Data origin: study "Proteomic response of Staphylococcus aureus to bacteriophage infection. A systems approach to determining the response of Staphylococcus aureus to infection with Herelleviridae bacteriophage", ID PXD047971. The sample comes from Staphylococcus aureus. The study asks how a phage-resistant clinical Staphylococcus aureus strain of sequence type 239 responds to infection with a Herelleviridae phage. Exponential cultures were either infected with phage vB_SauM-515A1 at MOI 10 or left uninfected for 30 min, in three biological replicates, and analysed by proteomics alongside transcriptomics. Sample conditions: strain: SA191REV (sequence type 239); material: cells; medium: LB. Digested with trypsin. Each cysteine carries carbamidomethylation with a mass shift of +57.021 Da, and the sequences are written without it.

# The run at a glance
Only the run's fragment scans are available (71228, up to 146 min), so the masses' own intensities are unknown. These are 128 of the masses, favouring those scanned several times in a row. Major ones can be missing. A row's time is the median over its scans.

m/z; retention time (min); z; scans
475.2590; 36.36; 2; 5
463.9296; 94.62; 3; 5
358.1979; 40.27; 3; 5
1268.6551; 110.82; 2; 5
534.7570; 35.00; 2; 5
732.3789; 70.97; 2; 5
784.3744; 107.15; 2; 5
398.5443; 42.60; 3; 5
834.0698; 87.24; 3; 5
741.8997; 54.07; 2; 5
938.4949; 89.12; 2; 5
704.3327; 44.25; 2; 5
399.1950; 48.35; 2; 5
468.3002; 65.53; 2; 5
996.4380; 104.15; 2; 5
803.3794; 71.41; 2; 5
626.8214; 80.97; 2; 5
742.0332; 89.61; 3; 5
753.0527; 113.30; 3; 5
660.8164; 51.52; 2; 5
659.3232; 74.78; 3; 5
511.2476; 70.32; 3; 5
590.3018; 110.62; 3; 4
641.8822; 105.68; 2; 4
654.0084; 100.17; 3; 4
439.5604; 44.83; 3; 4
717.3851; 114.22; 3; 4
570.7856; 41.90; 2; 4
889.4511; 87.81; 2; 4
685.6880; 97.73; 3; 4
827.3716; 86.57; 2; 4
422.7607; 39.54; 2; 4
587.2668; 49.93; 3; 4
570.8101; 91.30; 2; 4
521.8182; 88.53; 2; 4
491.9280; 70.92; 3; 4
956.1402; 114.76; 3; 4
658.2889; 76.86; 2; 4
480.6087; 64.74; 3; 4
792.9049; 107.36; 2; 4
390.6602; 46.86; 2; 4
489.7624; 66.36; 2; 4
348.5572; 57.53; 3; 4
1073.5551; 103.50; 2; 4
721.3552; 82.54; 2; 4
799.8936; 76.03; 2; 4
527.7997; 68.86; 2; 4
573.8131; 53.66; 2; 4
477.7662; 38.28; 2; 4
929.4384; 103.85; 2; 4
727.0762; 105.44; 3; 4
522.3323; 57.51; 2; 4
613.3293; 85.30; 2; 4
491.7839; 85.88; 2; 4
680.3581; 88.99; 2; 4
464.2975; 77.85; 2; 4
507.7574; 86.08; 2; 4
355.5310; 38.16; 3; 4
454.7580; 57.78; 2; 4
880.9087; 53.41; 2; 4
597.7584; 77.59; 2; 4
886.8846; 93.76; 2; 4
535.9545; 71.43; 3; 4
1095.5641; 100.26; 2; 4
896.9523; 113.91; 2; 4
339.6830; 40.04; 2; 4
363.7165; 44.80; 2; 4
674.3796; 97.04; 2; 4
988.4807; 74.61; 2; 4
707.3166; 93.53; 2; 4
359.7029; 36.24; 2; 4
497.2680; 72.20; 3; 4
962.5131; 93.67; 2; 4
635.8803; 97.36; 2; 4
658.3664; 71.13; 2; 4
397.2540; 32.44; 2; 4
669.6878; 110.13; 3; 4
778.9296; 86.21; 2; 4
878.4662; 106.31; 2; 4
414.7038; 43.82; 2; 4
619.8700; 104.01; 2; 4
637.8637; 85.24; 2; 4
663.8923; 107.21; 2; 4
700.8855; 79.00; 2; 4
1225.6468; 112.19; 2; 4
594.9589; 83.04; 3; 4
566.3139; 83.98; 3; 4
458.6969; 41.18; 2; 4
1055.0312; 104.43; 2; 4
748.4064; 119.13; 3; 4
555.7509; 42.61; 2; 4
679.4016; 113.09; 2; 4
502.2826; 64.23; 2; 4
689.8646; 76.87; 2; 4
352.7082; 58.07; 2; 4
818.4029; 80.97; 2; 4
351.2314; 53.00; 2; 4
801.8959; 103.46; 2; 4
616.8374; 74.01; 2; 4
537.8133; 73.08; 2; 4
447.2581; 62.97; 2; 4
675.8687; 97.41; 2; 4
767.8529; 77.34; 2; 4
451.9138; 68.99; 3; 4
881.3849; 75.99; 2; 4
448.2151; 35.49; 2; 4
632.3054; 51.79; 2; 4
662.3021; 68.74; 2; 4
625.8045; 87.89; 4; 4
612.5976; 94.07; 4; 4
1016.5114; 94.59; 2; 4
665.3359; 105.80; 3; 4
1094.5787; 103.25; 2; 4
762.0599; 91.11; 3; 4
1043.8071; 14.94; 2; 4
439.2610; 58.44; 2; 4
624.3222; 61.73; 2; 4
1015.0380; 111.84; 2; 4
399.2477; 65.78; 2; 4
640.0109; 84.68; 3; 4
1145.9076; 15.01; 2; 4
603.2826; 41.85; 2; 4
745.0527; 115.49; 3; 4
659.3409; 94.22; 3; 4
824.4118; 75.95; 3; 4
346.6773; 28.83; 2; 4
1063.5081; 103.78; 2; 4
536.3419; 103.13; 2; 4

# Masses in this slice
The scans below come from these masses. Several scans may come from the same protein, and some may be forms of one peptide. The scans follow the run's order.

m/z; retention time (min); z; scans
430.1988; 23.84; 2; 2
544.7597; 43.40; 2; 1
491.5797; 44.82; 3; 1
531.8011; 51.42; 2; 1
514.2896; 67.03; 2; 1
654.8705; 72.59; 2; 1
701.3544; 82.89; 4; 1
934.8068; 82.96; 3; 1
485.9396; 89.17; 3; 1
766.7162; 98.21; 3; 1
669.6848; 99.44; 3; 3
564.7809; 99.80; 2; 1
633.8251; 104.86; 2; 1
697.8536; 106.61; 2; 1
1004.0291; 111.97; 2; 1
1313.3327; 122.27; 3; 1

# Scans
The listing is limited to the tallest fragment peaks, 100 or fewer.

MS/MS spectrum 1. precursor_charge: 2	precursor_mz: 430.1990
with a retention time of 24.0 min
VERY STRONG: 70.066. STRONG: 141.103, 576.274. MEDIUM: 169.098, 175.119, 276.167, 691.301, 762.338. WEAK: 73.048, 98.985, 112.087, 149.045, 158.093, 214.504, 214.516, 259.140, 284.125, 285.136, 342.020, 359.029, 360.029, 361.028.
Labelled peaks: {"y_1+": 175.119, "y_2+": 276.167, "y_5+": 576.274, "y_6+": 691.301, "y_7+": 762.338, "b_2+": 169.098, "b_3+": 284.125, "y_1-NH3+": 158.093, "y_2-NH3+": 259.140, "a_2+": 141.103, "Imm-P": 70.066, "Imm-R-NH3": 112.087}
Best hit: PADGNETR, 99%

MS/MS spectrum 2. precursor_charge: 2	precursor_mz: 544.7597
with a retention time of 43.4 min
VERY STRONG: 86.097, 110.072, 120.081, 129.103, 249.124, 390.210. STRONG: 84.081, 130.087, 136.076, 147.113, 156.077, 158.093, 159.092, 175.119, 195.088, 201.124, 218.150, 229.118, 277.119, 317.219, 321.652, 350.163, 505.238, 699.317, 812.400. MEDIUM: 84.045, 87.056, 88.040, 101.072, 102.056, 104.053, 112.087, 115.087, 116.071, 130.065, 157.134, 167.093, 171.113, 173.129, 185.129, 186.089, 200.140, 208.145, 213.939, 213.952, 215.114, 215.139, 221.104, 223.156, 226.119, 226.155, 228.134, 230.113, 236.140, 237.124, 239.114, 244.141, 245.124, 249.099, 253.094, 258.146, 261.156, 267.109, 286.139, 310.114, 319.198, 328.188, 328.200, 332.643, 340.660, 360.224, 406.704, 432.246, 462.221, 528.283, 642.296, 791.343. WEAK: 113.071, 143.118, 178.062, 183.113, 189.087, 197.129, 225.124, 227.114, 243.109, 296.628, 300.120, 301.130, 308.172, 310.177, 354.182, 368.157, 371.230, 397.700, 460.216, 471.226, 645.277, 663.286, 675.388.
Labelled peaks: {"y_1+": 175.119, "y_5+": 505.238, "y_6+": 642.296, "y_6++": 321.652, "y_8+": 812.400, "y_8++": 406.704, "y_9++": 471.226, "b_2+": 277.119, "b_6+": 699.317, "b_6++": 350.163, "y_1-NH3+": 158.093, "y_2-H2O+": 244.141, "y_2-NH3+": 245.124, "y_8-H2O++": 397.700, "y_9-H2O++": 462.221, "a_2+": 249.124, "internal LG-CO": 143.118, "internal GH-CO": 167.093, "internal LG": 171.113, "internal GH": 195.088, "internal HN[Deamidated]": 253.094, "internal LGH": 308.172, "internal GHN[Deamidated]": 310.114, "Imm-E-H2O": 84.045, "Imm-L/I": 86.097, "Imm-E": 102.056, "Imm-H": 110.072, "Imm-R-NH3": 112.087, "Imm-F": 120.081}
Best hit: FELGHN[Deamidated]GASR, 99%

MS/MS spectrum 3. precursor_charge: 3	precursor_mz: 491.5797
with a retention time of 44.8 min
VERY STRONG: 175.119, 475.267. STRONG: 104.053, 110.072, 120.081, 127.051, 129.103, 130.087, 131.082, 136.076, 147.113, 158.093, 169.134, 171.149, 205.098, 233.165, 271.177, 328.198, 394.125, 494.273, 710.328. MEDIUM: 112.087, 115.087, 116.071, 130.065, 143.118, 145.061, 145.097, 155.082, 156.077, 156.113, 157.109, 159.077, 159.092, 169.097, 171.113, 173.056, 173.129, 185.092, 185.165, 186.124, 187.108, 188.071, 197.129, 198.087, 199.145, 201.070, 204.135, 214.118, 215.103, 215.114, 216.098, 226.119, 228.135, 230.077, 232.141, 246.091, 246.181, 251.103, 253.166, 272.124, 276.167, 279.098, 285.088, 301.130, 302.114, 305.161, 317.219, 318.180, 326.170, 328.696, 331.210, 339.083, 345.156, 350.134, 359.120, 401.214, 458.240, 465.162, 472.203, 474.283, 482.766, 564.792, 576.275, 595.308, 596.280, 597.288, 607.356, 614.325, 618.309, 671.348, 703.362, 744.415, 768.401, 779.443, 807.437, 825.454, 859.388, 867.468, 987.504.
Compared with scan 1, this peptide measures about 613.33 Da heavier. The peaks in common include that scan's y_1+, y_2+ and y_5+.
Labelled peaks: {"y_1+": 175.119, "y_2+": 276.167, "y_5+": 576.275, "y_8+": 859.388, "y_10++": 564.792, "y_11++": 614.325, "y_12++": 671.348, "b_2+": 246.091, "b_3+": 345.156, "b_4+": 458.240, "y_1-H2O+": 157.109, "y_1-NH3+": 158.093, "Imm-M": 104.053, "Imm-R-NH3": 112.087}
Best hit: MNVIRPADGNETR, 99%

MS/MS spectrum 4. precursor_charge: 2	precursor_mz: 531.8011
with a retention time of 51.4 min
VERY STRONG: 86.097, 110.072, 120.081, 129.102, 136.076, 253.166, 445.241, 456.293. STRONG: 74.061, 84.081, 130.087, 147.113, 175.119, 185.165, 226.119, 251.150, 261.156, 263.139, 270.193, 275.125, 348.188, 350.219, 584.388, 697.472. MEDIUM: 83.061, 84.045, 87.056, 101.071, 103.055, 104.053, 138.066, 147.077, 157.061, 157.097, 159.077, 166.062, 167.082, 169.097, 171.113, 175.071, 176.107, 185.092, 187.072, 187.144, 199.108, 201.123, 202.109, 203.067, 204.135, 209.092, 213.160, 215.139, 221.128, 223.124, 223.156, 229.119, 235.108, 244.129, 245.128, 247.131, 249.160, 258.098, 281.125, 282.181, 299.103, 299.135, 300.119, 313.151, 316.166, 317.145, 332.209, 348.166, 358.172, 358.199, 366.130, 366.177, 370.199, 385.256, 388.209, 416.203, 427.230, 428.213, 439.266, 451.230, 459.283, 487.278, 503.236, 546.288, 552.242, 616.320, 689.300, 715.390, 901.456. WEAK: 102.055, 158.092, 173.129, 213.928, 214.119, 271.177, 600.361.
Labelled peaks: {"y_1+": 175.119, "y_4+": 456.293, "y_5+": 584.388, "y_6+": 697.472, "b_2+": 203.067, "b_3+": 366.130, "y_1-NH3+": 158.092, "y_2-H2O+": 270.193, "y_2-NH3+": 271.177, "y_4-NH3+": 439.266, "a_2+": 175.071, "internal PAL": 282.181, "Imm-K-NH3": 84.081, "Imm-L/I": 86.097, "Imm-Y": 136.076}
Best hit: SDYLKPALR, 90%

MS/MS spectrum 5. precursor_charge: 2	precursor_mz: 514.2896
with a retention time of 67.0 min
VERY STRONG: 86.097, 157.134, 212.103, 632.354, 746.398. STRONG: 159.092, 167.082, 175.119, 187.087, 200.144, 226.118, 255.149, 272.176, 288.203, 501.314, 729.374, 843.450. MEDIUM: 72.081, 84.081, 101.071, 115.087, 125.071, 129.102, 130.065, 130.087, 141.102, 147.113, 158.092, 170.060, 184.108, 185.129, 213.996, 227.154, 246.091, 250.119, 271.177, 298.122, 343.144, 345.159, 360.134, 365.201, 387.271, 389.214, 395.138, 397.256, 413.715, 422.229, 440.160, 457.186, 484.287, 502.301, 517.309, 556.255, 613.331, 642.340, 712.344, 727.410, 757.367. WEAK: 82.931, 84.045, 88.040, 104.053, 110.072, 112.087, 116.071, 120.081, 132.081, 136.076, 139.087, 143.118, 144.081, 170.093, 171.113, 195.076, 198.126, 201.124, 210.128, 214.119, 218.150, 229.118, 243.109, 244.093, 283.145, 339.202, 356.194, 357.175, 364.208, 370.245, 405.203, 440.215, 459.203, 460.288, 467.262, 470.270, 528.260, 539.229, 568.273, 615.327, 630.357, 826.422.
Labelled peaks: {"y_1+": 175.119, "y_2+": 288.203, "y_3+": 387.271, "y_4+": 501.314, "y_5+": 632.354, "y_6+": 746.398, "y_7+": 843.450, "y_7++": 422.229, "b_2+": 185.129, "y_1-NH3+": 158.092, "y_2-NH3+": 271.177, "y_3-NH3+": 370.245, "y_4-NH3+": 484.287, "y_5-NH3+": 615.327, "y_6-NH3+": 729.374, "y_7-NH3+": 826.422, "y_7-NH3++": 413.715, "a_2+": 157.134, "internal PN-CO": 184.108, "internal PN": 212.103, "internal NV": 214.119, "internal NM": 246.091, "internal PNM": 343.144, "internal MNV": 345.159, "internal NMN": 360.134, "internal PNMN": 457.186, "internal NMNV": 459.203, "internal PNMNV": 556.255, "Imm-V": 72.081, "Imm-L/I": 86.097, "Imm-M": 104.053, "Imm-R-NH3": 112.087}
Best hit: AIPNMNVIR, 99%

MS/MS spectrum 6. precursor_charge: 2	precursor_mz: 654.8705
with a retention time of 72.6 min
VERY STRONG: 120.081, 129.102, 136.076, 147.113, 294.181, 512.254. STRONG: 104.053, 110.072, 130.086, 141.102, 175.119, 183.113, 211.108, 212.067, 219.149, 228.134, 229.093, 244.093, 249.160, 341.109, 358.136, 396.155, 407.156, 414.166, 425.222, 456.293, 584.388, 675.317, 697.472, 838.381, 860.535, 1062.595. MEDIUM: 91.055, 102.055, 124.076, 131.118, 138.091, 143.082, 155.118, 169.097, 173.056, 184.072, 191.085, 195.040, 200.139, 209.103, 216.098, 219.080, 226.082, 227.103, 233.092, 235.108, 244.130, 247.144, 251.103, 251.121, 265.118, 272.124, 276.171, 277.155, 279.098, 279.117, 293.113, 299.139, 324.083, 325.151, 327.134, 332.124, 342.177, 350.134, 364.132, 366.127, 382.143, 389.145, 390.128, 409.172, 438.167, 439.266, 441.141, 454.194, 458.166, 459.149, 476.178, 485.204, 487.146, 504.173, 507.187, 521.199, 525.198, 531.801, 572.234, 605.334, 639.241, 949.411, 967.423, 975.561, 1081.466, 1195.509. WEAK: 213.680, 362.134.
Compared with scan 4, the neutral mass is about 246.14 Da heavier. Shared peaks include that scan's y_1+, y_4+, y_5+ and y_6+.
Labelled peaks: {"y_1+": 175.119, "y_4+": 456.293, "y_5+": 584.388, "y_6+": 697.472, "y_7+": 860.535, "y_8+": 975.561, "y_9+": 1062.595, "y_9++": 531.801, "y_10++": 605.334, "b_2+": 247.144, "y_4-NH3+": 439.266, "a_2+": 219.149, "internal FSD-H2O": 332.124, "internal FSD": 350.134, "internal SDY": 366.127, "Imm-F": 120.081, "Imm-Y": 136.076}
Best hit: VFSDYLKPALR, 99%

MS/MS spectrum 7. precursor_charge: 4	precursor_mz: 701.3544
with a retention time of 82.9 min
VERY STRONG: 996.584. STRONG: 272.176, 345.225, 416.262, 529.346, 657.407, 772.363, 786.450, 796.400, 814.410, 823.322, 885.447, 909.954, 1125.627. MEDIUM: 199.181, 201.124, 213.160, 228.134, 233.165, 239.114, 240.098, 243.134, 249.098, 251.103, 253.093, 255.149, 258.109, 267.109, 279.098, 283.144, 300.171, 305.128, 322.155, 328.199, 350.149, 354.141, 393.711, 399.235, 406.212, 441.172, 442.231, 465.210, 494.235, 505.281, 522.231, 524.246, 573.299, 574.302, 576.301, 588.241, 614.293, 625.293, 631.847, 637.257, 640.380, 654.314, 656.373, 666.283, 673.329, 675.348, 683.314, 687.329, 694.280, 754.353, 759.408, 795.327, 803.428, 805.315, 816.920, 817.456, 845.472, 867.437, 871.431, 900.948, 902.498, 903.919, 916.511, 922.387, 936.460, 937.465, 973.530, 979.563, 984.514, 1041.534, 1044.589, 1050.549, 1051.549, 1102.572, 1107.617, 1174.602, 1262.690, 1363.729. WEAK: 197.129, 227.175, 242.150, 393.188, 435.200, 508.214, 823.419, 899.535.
Labelled peaks: {"y_3+": 345.225, "y_4+": 416.262, "y_5+": 529.346, "y_6+": 657.407, "y_7+": 786.450, "y_8+": 899.535, "y_9+": 996.584, "y_10+": 1125.627, "y_11+": 1262.690, "y_11++": 631.847, "y_12+": 1363.729, "y_14++": 759.408, "y_15++": 816.920, "y_17++": 909.954, "y_20++": 1051.549, "b_5+": 614.293, "b_7+": 814.410, "b_8+": 885.447, "b_9+": 984.514, "b_10+": 1041.534, "b_17++": 903.919, "y_3-NH3+": 328.199, "y_4-NH3+": 399.235, "y_6-NH3+": 640.380, "y_9-NH3+": 979.563, "y_10-H2O+": 1107.617, "y_17-H2O++": 900.948, "b_6-H2O+": 683.314, "b_8-H2O+": 867.437, "a_2+": 233.165, "internal SI": 201.124, "internal AVG": 228.134, "internal TH": 239.114, "internal EQ-H2O": 240.098, "internal QL": 242.150, "internal IE": 243.134, "internal HE-H2O": 249.098, "internal HD": 253.093, "internal EQ": 258.109, "internal HE": 267.109, "internal THD": 354.141, "internal GPTH": 393.188, "internal THDS": 441.172, "internal EQLA": 442.231, "internal PTHE": 465.210, "internal PTHEPI": 675.348}
Best hit: IFTHDSIAVGEDGPTHEPIEQLAGLR, 99%

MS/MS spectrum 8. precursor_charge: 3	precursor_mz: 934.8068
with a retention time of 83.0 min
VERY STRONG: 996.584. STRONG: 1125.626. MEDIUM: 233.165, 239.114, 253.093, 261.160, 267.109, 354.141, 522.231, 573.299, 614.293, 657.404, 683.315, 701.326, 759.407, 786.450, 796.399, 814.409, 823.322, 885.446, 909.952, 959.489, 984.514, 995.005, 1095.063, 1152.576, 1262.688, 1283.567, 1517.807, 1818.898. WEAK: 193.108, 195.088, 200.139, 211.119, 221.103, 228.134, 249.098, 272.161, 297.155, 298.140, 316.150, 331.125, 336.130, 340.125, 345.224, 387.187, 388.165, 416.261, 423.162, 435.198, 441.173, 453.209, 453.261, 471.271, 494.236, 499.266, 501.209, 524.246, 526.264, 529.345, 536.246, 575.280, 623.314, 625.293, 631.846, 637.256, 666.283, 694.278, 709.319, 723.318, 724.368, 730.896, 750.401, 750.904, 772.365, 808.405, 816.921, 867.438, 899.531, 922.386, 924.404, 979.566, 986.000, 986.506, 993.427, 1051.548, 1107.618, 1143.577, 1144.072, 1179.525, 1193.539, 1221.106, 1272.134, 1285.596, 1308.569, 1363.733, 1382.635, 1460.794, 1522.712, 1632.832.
The same neutral mass as scan 7, at another charge and at about the same time. The peaks in common include that scan's y_10+, y_11+, y_11++, y_12+, y_14++, y_15++, y_17++ and y_20++.
Labelled peaks: {"y_3+": 345.224, "y_4+": 416.261, "y_5+": 529.345, "y_6+": 657.404, "y_7+": 786.450, "y_8+": 899.531, "y_9+": 996.584, "y_10+": 1125.626, "y_11+": 1262.688, "y_11++": 631.846, "y_12+": 1363.733, "y_13+": 1460.794, "y_13++": 730.896, "y_14+": 1517.807, "y_14++": 759.407, "y_15+": 1632.832, "y_15++": 816.921, "y_17+": 1818.898, "y_17++": 909.952, "y_18++": 959.489, "y_19++": 995.005, "y_20++": 1051.548, "y_21++": 1095.063, "y_22++": 1152.576, "y_23++": 1221.106, "b_2+": 261.160, "b_4+": 499.266, "b_5+": 614.293, "b_6+": 701.326, "b_7+": 814.409, "b_8+": 885.446, "b_9+": 984.514, "b_12+": 1285.596, "y_10-H2O+": 1107.618, "y_14-H2O++": 750.401, "y_15-NH3++": 808.405, "y_19-H2O++": 986.000, "y_22-H2O++": 1143.577, "y_22-NH3++": 1144.072, "b_6-H2O+": 683.315, "b_7-H2O+": 796.399, "b_8-H2O+": 867.438, "b_15-H2O+": 1522.712, "a_2+": 233.165, "a_4+": 471.271, "internal TH-CO": 211.119, "internal TH-H2O": 221.103, "internal AVG": 228.134, "internal TH": 239.114, "internal HE-H2O": 249.098, "internal HD": 253.093, "internal HE": 267.109, "internal SIA": 272.161, "internal DSI-H2O": 298.140, "internal DSI": 316.150, "internal THD-H2O": 336.130, "internal HDS": 340.125, "internal THD": 354.141, "internal DSIA": 387.187, "internal THDS": 441.173, "internal HDSI": 453.209, "internal FTHD": 501.209, "y_14-H2O++ iso1": 750.904, "y_19-H2O++ iso1": 986.506}
Best hit: IFTHDSIAVGEDGPTHEPIEQLAGLR, 99%

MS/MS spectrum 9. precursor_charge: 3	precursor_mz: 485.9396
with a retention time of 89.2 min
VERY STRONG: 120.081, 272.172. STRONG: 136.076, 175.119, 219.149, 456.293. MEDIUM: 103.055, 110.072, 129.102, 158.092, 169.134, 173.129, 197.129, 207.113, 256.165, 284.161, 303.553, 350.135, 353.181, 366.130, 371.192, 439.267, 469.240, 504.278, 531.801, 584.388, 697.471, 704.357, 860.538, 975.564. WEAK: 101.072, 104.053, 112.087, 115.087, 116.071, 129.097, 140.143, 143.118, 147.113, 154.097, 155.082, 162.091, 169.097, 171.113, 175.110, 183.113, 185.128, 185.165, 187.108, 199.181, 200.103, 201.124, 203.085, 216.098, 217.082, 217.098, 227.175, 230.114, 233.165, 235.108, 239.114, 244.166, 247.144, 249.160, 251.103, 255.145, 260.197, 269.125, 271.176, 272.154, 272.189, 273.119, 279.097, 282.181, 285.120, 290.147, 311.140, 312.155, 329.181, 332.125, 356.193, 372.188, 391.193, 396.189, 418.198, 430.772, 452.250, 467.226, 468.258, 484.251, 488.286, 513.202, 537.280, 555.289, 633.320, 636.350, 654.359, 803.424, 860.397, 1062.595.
Against scan 6, this peptide measures about 147.07 Da heavier. Recurring here: scan 6's y_1+, y_4+, y_5+, y_6+, y_7+, y_8+, y_9+ and y_9++.
Labelled peaks: {"y_1+": 175.119, "y_4+": 456.293, "y_5+": 584.388, "y_6+": 697.471, "y_7+": 860.538, "y_7++": 430.772, "y_8+": 975.564, "y_8++": 488.286, "y_9+": 1062.595, "y_9++": 531.801, "b_2+": 247.144, "y_1-NH3+": 158.092, "y_2-NH3+": 271.176, "y_4-NH3+": 439.267, "a_2+": 219.149, "internal PA": 169.097, "internal AL": 185.128, "internal FS-CO": 207.113, "internal FS-H2O": 217.098, "internal FS": 235.108, "internal DY-CO": 251.103, "internal DY": 279.097, "internal PAL": 282.181, "internal FSD-H2O": 332.125, "internal FSD": 350.135, "internal SDY": 366.130, "internal FSDY": 513.202, "Imm-R-NH3": 112.087, "Imm-F": 120.081, "Imm-Y": 136.076}
Best hit: FVFSDYLKPALR, 99%

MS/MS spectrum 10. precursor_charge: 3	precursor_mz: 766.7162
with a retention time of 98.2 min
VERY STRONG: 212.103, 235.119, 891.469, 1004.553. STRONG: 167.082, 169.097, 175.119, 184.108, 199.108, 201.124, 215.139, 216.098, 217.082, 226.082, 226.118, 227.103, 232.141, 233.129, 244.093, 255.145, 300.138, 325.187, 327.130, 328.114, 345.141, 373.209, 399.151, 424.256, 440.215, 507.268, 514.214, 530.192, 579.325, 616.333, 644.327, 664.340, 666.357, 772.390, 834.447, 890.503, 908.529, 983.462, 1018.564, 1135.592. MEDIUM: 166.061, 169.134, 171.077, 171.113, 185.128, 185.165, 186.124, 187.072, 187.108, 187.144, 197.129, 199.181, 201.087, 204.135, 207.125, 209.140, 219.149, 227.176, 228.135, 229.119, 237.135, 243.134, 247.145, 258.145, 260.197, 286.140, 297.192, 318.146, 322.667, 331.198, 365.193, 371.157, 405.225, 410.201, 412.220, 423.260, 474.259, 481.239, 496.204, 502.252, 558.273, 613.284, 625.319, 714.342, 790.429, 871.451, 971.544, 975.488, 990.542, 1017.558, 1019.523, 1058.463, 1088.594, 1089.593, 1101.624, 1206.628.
Labelled peaks: {"y_2+": 260.197, "y_3+": 423.260, "y_5+": 625.319, "y_6+": 772.390, "y_7+": 871.451, "b_6+": 507.268, "b_7+": 644.327, "b_7++": 322.667, "b_10++": 481.239, "b_14++": 714.342, "b_12-H2O++": 558.273, "a_7+": 616.333}
Best hit: AAHGGLHPYGATFFVFSDYLK, 80%

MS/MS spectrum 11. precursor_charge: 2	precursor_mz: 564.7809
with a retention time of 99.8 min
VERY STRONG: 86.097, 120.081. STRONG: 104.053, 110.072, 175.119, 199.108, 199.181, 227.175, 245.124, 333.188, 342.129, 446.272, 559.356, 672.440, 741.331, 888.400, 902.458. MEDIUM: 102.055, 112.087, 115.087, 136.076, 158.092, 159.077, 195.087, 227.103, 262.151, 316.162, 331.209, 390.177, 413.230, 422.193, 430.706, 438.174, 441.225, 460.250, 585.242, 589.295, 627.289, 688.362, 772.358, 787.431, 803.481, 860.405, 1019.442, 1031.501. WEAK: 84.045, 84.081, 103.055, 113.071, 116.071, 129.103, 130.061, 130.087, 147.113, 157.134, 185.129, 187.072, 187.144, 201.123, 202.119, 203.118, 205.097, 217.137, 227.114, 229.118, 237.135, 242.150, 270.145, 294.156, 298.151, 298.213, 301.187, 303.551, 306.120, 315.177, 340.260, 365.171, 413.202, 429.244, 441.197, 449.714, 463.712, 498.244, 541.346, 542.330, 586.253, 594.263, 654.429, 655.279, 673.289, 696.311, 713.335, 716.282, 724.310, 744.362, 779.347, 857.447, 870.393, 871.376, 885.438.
Labelled peaks: {"y_1+": 175.119, "y_3+": 331.209, "y_4+": 460.250, "y_5+": 589.295, "y_6+": 688.362, "y_7+": 787.431, "y_8+": 902.458, "y_9+": 1031.501, "b_2+": 227.103, "b_3+": 342.129, "b_4+": 441.197, "y_1-NH3+": 158.092, "y_8-NH3+": 885.438, "a_2+": 199.108, "a_4+": 413.202, "Imm-E-H2O": 84.045, "Imm-E": 102.055, "Imm-R-NH3": 112.087}
Best hit: PEDVVEEGVR, 99%

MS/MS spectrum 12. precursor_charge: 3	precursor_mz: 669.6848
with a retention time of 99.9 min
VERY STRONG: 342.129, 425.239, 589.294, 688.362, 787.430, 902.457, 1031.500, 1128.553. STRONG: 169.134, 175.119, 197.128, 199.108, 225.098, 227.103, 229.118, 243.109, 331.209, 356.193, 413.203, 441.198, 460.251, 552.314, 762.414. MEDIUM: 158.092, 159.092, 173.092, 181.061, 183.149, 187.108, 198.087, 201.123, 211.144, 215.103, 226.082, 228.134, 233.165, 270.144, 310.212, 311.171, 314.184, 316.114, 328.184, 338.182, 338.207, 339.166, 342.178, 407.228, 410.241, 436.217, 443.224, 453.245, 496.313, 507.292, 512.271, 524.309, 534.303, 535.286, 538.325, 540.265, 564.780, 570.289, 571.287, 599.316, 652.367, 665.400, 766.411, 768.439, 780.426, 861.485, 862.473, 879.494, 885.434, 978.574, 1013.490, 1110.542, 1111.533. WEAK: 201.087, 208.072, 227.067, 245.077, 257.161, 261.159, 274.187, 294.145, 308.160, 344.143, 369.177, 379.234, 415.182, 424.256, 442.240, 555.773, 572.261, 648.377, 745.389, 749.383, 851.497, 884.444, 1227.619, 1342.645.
Compared with scan 11, the neutral mass is about 878.49 Da heavier. Shared peaks include that scan's y_1+, y_3+, y_4+, y_5+, y_6+, y_7+, y_8+ and y_9+.
Labelled peaks: {"y_1+": 175.119, "y_2+": 274.187, "y_3+": 331.209, "y_4+": 460.251, "y_5+": 589.294, "y_6+": 688.362, "y_7+": 787.430, "y_8+": 902.457, "y_9+": 1031.500, "y_10+": 1128.553, "y_10++": 564.780, "y_11+": 1227.619, "y_12+": 1342.645, "b_2+": 243.109, "b_3+": 356.193, "b_4+": 453.245, "b_5+": 552.314, "b_6+": 665.400, "b_7+": 780.426, "b_8+": 879.494, "y_1-NH3+": 158.092, "y_2-NH3+": 257.161, "y_3-NH3+": 314.184, "y_4-H2O+": 442.240, "y_4-NH3+": 443.224, "y_5-H2O+": 571.287, "y_5-NH3+": 572.261, "y_8-H2O+": 884.444, "y_8-NH3+": 885.434, "y_9-H2O+": 1013.490, "y_10-H2O+": 1110.542, "y_10-NH3+": 1111.533, "y_10-H2O++": 555.773, "b_2-H2O+": 225.098, "b_2-NH3+": 226.082, "b_3-H2O+": 338.182, "b_3-NH3+": 339.166, "b_4-NH3+": 436.217, "b_5-H2O+": 534.303, "b_5-NH3+": 535.286, "b_6-NH3+": 648.377, "b_7-H2O+": 762.414, "b_8-H2O+": 861.485, "b_8-NH3+": 862.473, "a_8+": 851.497, "internal PV-CO": 169.134, "internal LP-CO": 183.149, "internal DV-CO": 187.108, "internal PV": 197.128, "internal PE-CO": 199.108, "internal LD-CO": 201.123, "internal LP": 211.144, "internal DV": 215.103, "internal ED-H2O": 227.067, "internal PE": 227.103, "internal NL": 228.134, "internal LD": 229.118, "internal ED": 245.077, "internal LPV": 310.212, "internal EEG": 316.114, "internal VLD": 328.184, "internal PED": 342.129, "internal EDV": 344.143, "internal VEEG": 415.182, "internal NLPV": 424.256, "internal PVLD": 425.239, "internal DVPE": 441.198, "internal PVLDV": 524.309, "internal PEDVV": 540.265}
Best hit: QNLPVLDVPEDVVEEGVR, 99%

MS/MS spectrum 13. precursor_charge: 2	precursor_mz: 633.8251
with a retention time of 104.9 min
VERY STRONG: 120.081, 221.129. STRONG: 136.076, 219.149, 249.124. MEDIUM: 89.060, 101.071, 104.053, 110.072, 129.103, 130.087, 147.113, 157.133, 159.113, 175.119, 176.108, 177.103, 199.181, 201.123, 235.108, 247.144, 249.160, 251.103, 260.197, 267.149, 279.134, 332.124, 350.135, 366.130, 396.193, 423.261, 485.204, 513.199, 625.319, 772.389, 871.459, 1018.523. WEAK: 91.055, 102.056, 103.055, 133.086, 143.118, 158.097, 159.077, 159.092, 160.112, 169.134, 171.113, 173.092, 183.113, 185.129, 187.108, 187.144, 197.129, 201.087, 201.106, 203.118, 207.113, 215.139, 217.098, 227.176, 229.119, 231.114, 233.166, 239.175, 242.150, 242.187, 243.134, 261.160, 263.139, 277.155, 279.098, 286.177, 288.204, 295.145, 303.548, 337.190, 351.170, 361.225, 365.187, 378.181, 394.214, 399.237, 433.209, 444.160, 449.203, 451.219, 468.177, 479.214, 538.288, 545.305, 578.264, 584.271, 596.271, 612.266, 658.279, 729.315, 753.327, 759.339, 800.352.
Labelled peaks: {"y_1+": 147.113, "y_2+": 260.197, "y_3+": 423.261, "y_4+": 538.288, "y_5+": 625.319, "y_6+": 772.389, "y_7+": 871.459, "y_8+": 1018.523, "b_2+": 249.124, "b_3+": 396.193, "y_1-H2O+": 129.103, "y_1-NH3+": 130.087, "y_2-H2O+": 242.187, "b_2-H2O+": 231.114, "b_3-H2O+": 378.181, "a_2+": 221.129, "internal FS-CO": 207.113, "internal FS-H2O": 217.098, "internal FV-CO": 219.149, "internal FS": 235.108, "internal FV": 247.144, "internal YL-CO": 249.160, "internal DY-CO": 251.103, "internal FF-CO": 267.149, "internal YL": 277.155, "internal DY": 279.098, "internal FF": 295.145, "internal FSD-H2O": 332.124, "internal FSD": 350.135, "internal SDY": 366.130, "internal FFV": 394.214, "internal VFSD": 449.203, "internal SDYL": 479.214, "internal FSDY": 513.199, "Imm-F": 120.081, "Imm-Y": 136.076}
Best hit: TFFVFSDYLK, 99%

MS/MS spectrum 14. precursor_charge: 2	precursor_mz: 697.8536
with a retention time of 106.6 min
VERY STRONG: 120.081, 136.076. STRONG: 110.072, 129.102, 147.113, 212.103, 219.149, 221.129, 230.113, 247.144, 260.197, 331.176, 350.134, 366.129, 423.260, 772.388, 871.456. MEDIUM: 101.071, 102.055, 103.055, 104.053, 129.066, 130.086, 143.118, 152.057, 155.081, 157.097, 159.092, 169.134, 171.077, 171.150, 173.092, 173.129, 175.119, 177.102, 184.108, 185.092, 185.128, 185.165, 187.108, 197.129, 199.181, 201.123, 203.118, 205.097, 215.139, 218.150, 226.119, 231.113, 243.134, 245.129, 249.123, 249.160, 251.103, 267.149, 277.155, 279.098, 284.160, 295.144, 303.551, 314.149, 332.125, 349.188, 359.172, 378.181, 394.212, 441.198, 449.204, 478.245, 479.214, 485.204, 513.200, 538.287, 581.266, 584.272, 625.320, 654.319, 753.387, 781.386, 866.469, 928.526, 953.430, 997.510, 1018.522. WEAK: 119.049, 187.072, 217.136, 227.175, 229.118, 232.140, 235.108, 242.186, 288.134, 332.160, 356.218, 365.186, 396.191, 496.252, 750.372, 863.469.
Against scan 13, the neutral mass is about 128.06 Da heavier. Shared peaks include that scan's y_1+, y_2+, y_3+, y_4+, y_5+, y_6+, y_7+ and y_8+.
Labelled peaks: {"y_1+": 147.113, "y_2+": 260.197, "y_3+": 423.260, "y_4+": 538.287, "y_5+": 625.320, "y_6+": 772.388, "y_7+": 871.456, "y_8+": 1018.522, "b_2+": 129.066, "b_3+": 230.113, "y_1-H2O+": 129.102, "y_1-NH3+": 130.086, "y_2-H2O+": 242.186, "y_6-NH3++": 378.181, "b_3-H2O+": 212.103, "b_4-H2O+": 359.172, "a_2+": 101.071, "internal FSD-H2O": 332.125, "internal FSD": 350.134, "internal SDY": 366.129, "internal FFV": 394.212, "internal TFF": 396.191, "internal VFSD": 449.204, "internal SDYL": 479.214, "internal FSDY": 513.200, "Imm-F": 120.081, "Imm-Y": 136.076}
Best hit: GATFFVFSDYLK, 99%

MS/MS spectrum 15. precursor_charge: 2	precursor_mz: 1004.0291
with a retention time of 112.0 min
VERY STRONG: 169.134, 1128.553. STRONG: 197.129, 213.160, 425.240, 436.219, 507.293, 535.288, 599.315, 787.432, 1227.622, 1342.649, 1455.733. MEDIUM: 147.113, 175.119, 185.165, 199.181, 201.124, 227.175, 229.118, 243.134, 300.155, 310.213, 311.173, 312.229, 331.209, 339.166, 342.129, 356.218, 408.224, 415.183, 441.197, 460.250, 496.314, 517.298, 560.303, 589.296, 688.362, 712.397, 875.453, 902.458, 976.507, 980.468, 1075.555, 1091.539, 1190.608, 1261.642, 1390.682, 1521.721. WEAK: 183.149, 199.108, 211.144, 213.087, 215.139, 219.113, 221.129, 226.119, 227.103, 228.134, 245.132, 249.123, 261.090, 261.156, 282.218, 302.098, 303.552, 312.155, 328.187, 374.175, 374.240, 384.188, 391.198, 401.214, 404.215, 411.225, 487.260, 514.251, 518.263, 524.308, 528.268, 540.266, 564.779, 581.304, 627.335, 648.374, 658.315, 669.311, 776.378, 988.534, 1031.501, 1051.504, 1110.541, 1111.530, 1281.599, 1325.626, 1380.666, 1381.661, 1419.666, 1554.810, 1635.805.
Same neutral mass as scan 12, at another charge, but 12 min later. The peaks in common include scan 12's y_6+, y_7+, y_8+, y_9+, y_10+, y_10++, y_11+ and y_12+.
Labelled peaks: {"y_1+": 175.119, "y_3+": 331.209, "y_4+": 460.250, "y_5+": 589.296, "y_6+": 688.362, "y_7+": 787.432, "y_8+": 902.458, "y_9+": 1031.501, "y_10+": 1128.553, "y_10++": 564.779, "y_11+": 1227.622, "y_12+": 1342.649, "y_13+": 1455.733, "y_14+": 1554.810, "y_10-H2O+": 1110.541, "y_10-NH3+": 1111.530, "y_12-NH3+": 1325.626, "b_3-NH3+": 339.166, "b_4-NH3+": 436.219, "b_5-NH3+": 535.288, "b_6-NH3+": 648.374, "internal LPV": 310.213, "internal DVP": 312.155, "internal VLD": 328.187, "internal PED": 342.129, "internal VEEG": 415.183, "internal PVLD": 425.240, "internal DVPE": 441.197, "internal PVLDV": 524.308, "internal PEDVV": 540.266, "internal PEDVVE": 669.311}
Best hit: QNLPVLDVPEDVVEEGVR, 90%

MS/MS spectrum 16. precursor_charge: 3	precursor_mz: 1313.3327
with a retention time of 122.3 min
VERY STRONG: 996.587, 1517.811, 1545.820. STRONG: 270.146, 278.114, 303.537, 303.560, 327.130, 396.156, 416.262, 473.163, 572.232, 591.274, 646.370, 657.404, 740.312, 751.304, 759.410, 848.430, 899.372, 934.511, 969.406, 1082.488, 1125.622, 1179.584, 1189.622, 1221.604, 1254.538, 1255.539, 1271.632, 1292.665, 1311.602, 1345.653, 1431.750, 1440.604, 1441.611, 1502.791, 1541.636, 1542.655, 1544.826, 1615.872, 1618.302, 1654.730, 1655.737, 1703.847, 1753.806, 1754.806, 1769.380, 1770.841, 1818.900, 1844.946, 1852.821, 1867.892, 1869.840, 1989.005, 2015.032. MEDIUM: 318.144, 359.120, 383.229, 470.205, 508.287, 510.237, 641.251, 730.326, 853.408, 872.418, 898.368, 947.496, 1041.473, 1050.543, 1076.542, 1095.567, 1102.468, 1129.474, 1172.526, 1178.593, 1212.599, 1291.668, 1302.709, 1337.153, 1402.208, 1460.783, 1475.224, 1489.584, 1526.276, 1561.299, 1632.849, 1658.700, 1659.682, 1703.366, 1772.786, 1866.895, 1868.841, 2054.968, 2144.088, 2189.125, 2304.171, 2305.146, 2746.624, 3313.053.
Labelled peaks: {"y_4+": 416.262, "y_6+": 657.404, "y_9+": 996.587, "y_10+": 1125.622, "y_13+": 1460.783, "y_14+": 1517.811, "y_14++": 759.410, "y_15+": 1632.849, "y_17+": 1818.900, "y_19+": 1989.005, "y_21+": 2189.125, "y_22+": 2304.171, "y_24++": 1271.632, "y_27++": 1475.224, "y_29++": 1561.299, "y_30++": 1618.302, "y_32++": 1703.366, "b_22+": 2305.146, "y_23-NH3++": 1212.599, "b_3-H2O+": 270.146, "b_4-H2O+": 383.229, "internal GEDG": 359.120}
Best hit: LSSIMGLNATFIFTHDSIAVGEDGPTHEPIEQLAGLR via the M+1 peak, 85%

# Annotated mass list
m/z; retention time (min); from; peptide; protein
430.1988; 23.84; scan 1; PADGNETR; tkt
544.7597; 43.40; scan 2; FELGHN[Deamidated]GASR; tkt
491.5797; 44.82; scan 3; MNVIRPADGNETR; tkt
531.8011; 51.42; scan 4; SDYLKPALR; tkt
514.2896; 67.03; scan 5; AIPNMNVIR; tkt
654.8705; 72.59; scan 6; VFSDYLKPALR; tkt
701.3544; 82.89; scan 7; IFTHDSIAVGEDGPTHEPIEQLAGLR; tkt
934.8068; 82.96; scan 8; IFTHDSIAVGEDGPTHEPIEQLAGLR; tkt
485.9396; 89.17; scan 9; FVFSDYLKPALR; tkt
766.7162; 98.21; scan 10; AAHGGLHPYGATFFVFSDYLK (uncertain); tkt, if the peptide is right
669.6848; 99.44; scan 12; QNLPVLDVPEDVVEEGVR; tkt
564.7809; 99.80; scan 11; PEDVVEEGVR; tkt
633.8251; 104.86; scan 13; TFFVFSDYLK; tkt
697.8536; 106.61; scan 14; GATFFVFSDYLK; tkt
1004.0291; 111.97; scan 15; QNLPVLDVPEDVVEEGVR; tkt
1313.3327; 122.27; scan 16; LSSIMGLNATFIFTHDSIAVGEDGPTHEPIEQLAGLR via the M+1 peak; tkt

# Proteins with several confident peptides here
- Scans 1, 2, 3, 4, 5, 6, 7, 8, 9, 11, 12, 13, 14, 15 and 16: 13 peptides of Transketolase (tkt, P66962). These scans cover residues 347-356, 430-499 and 520-537 of its 662 residues. Scan 10 may belong here too.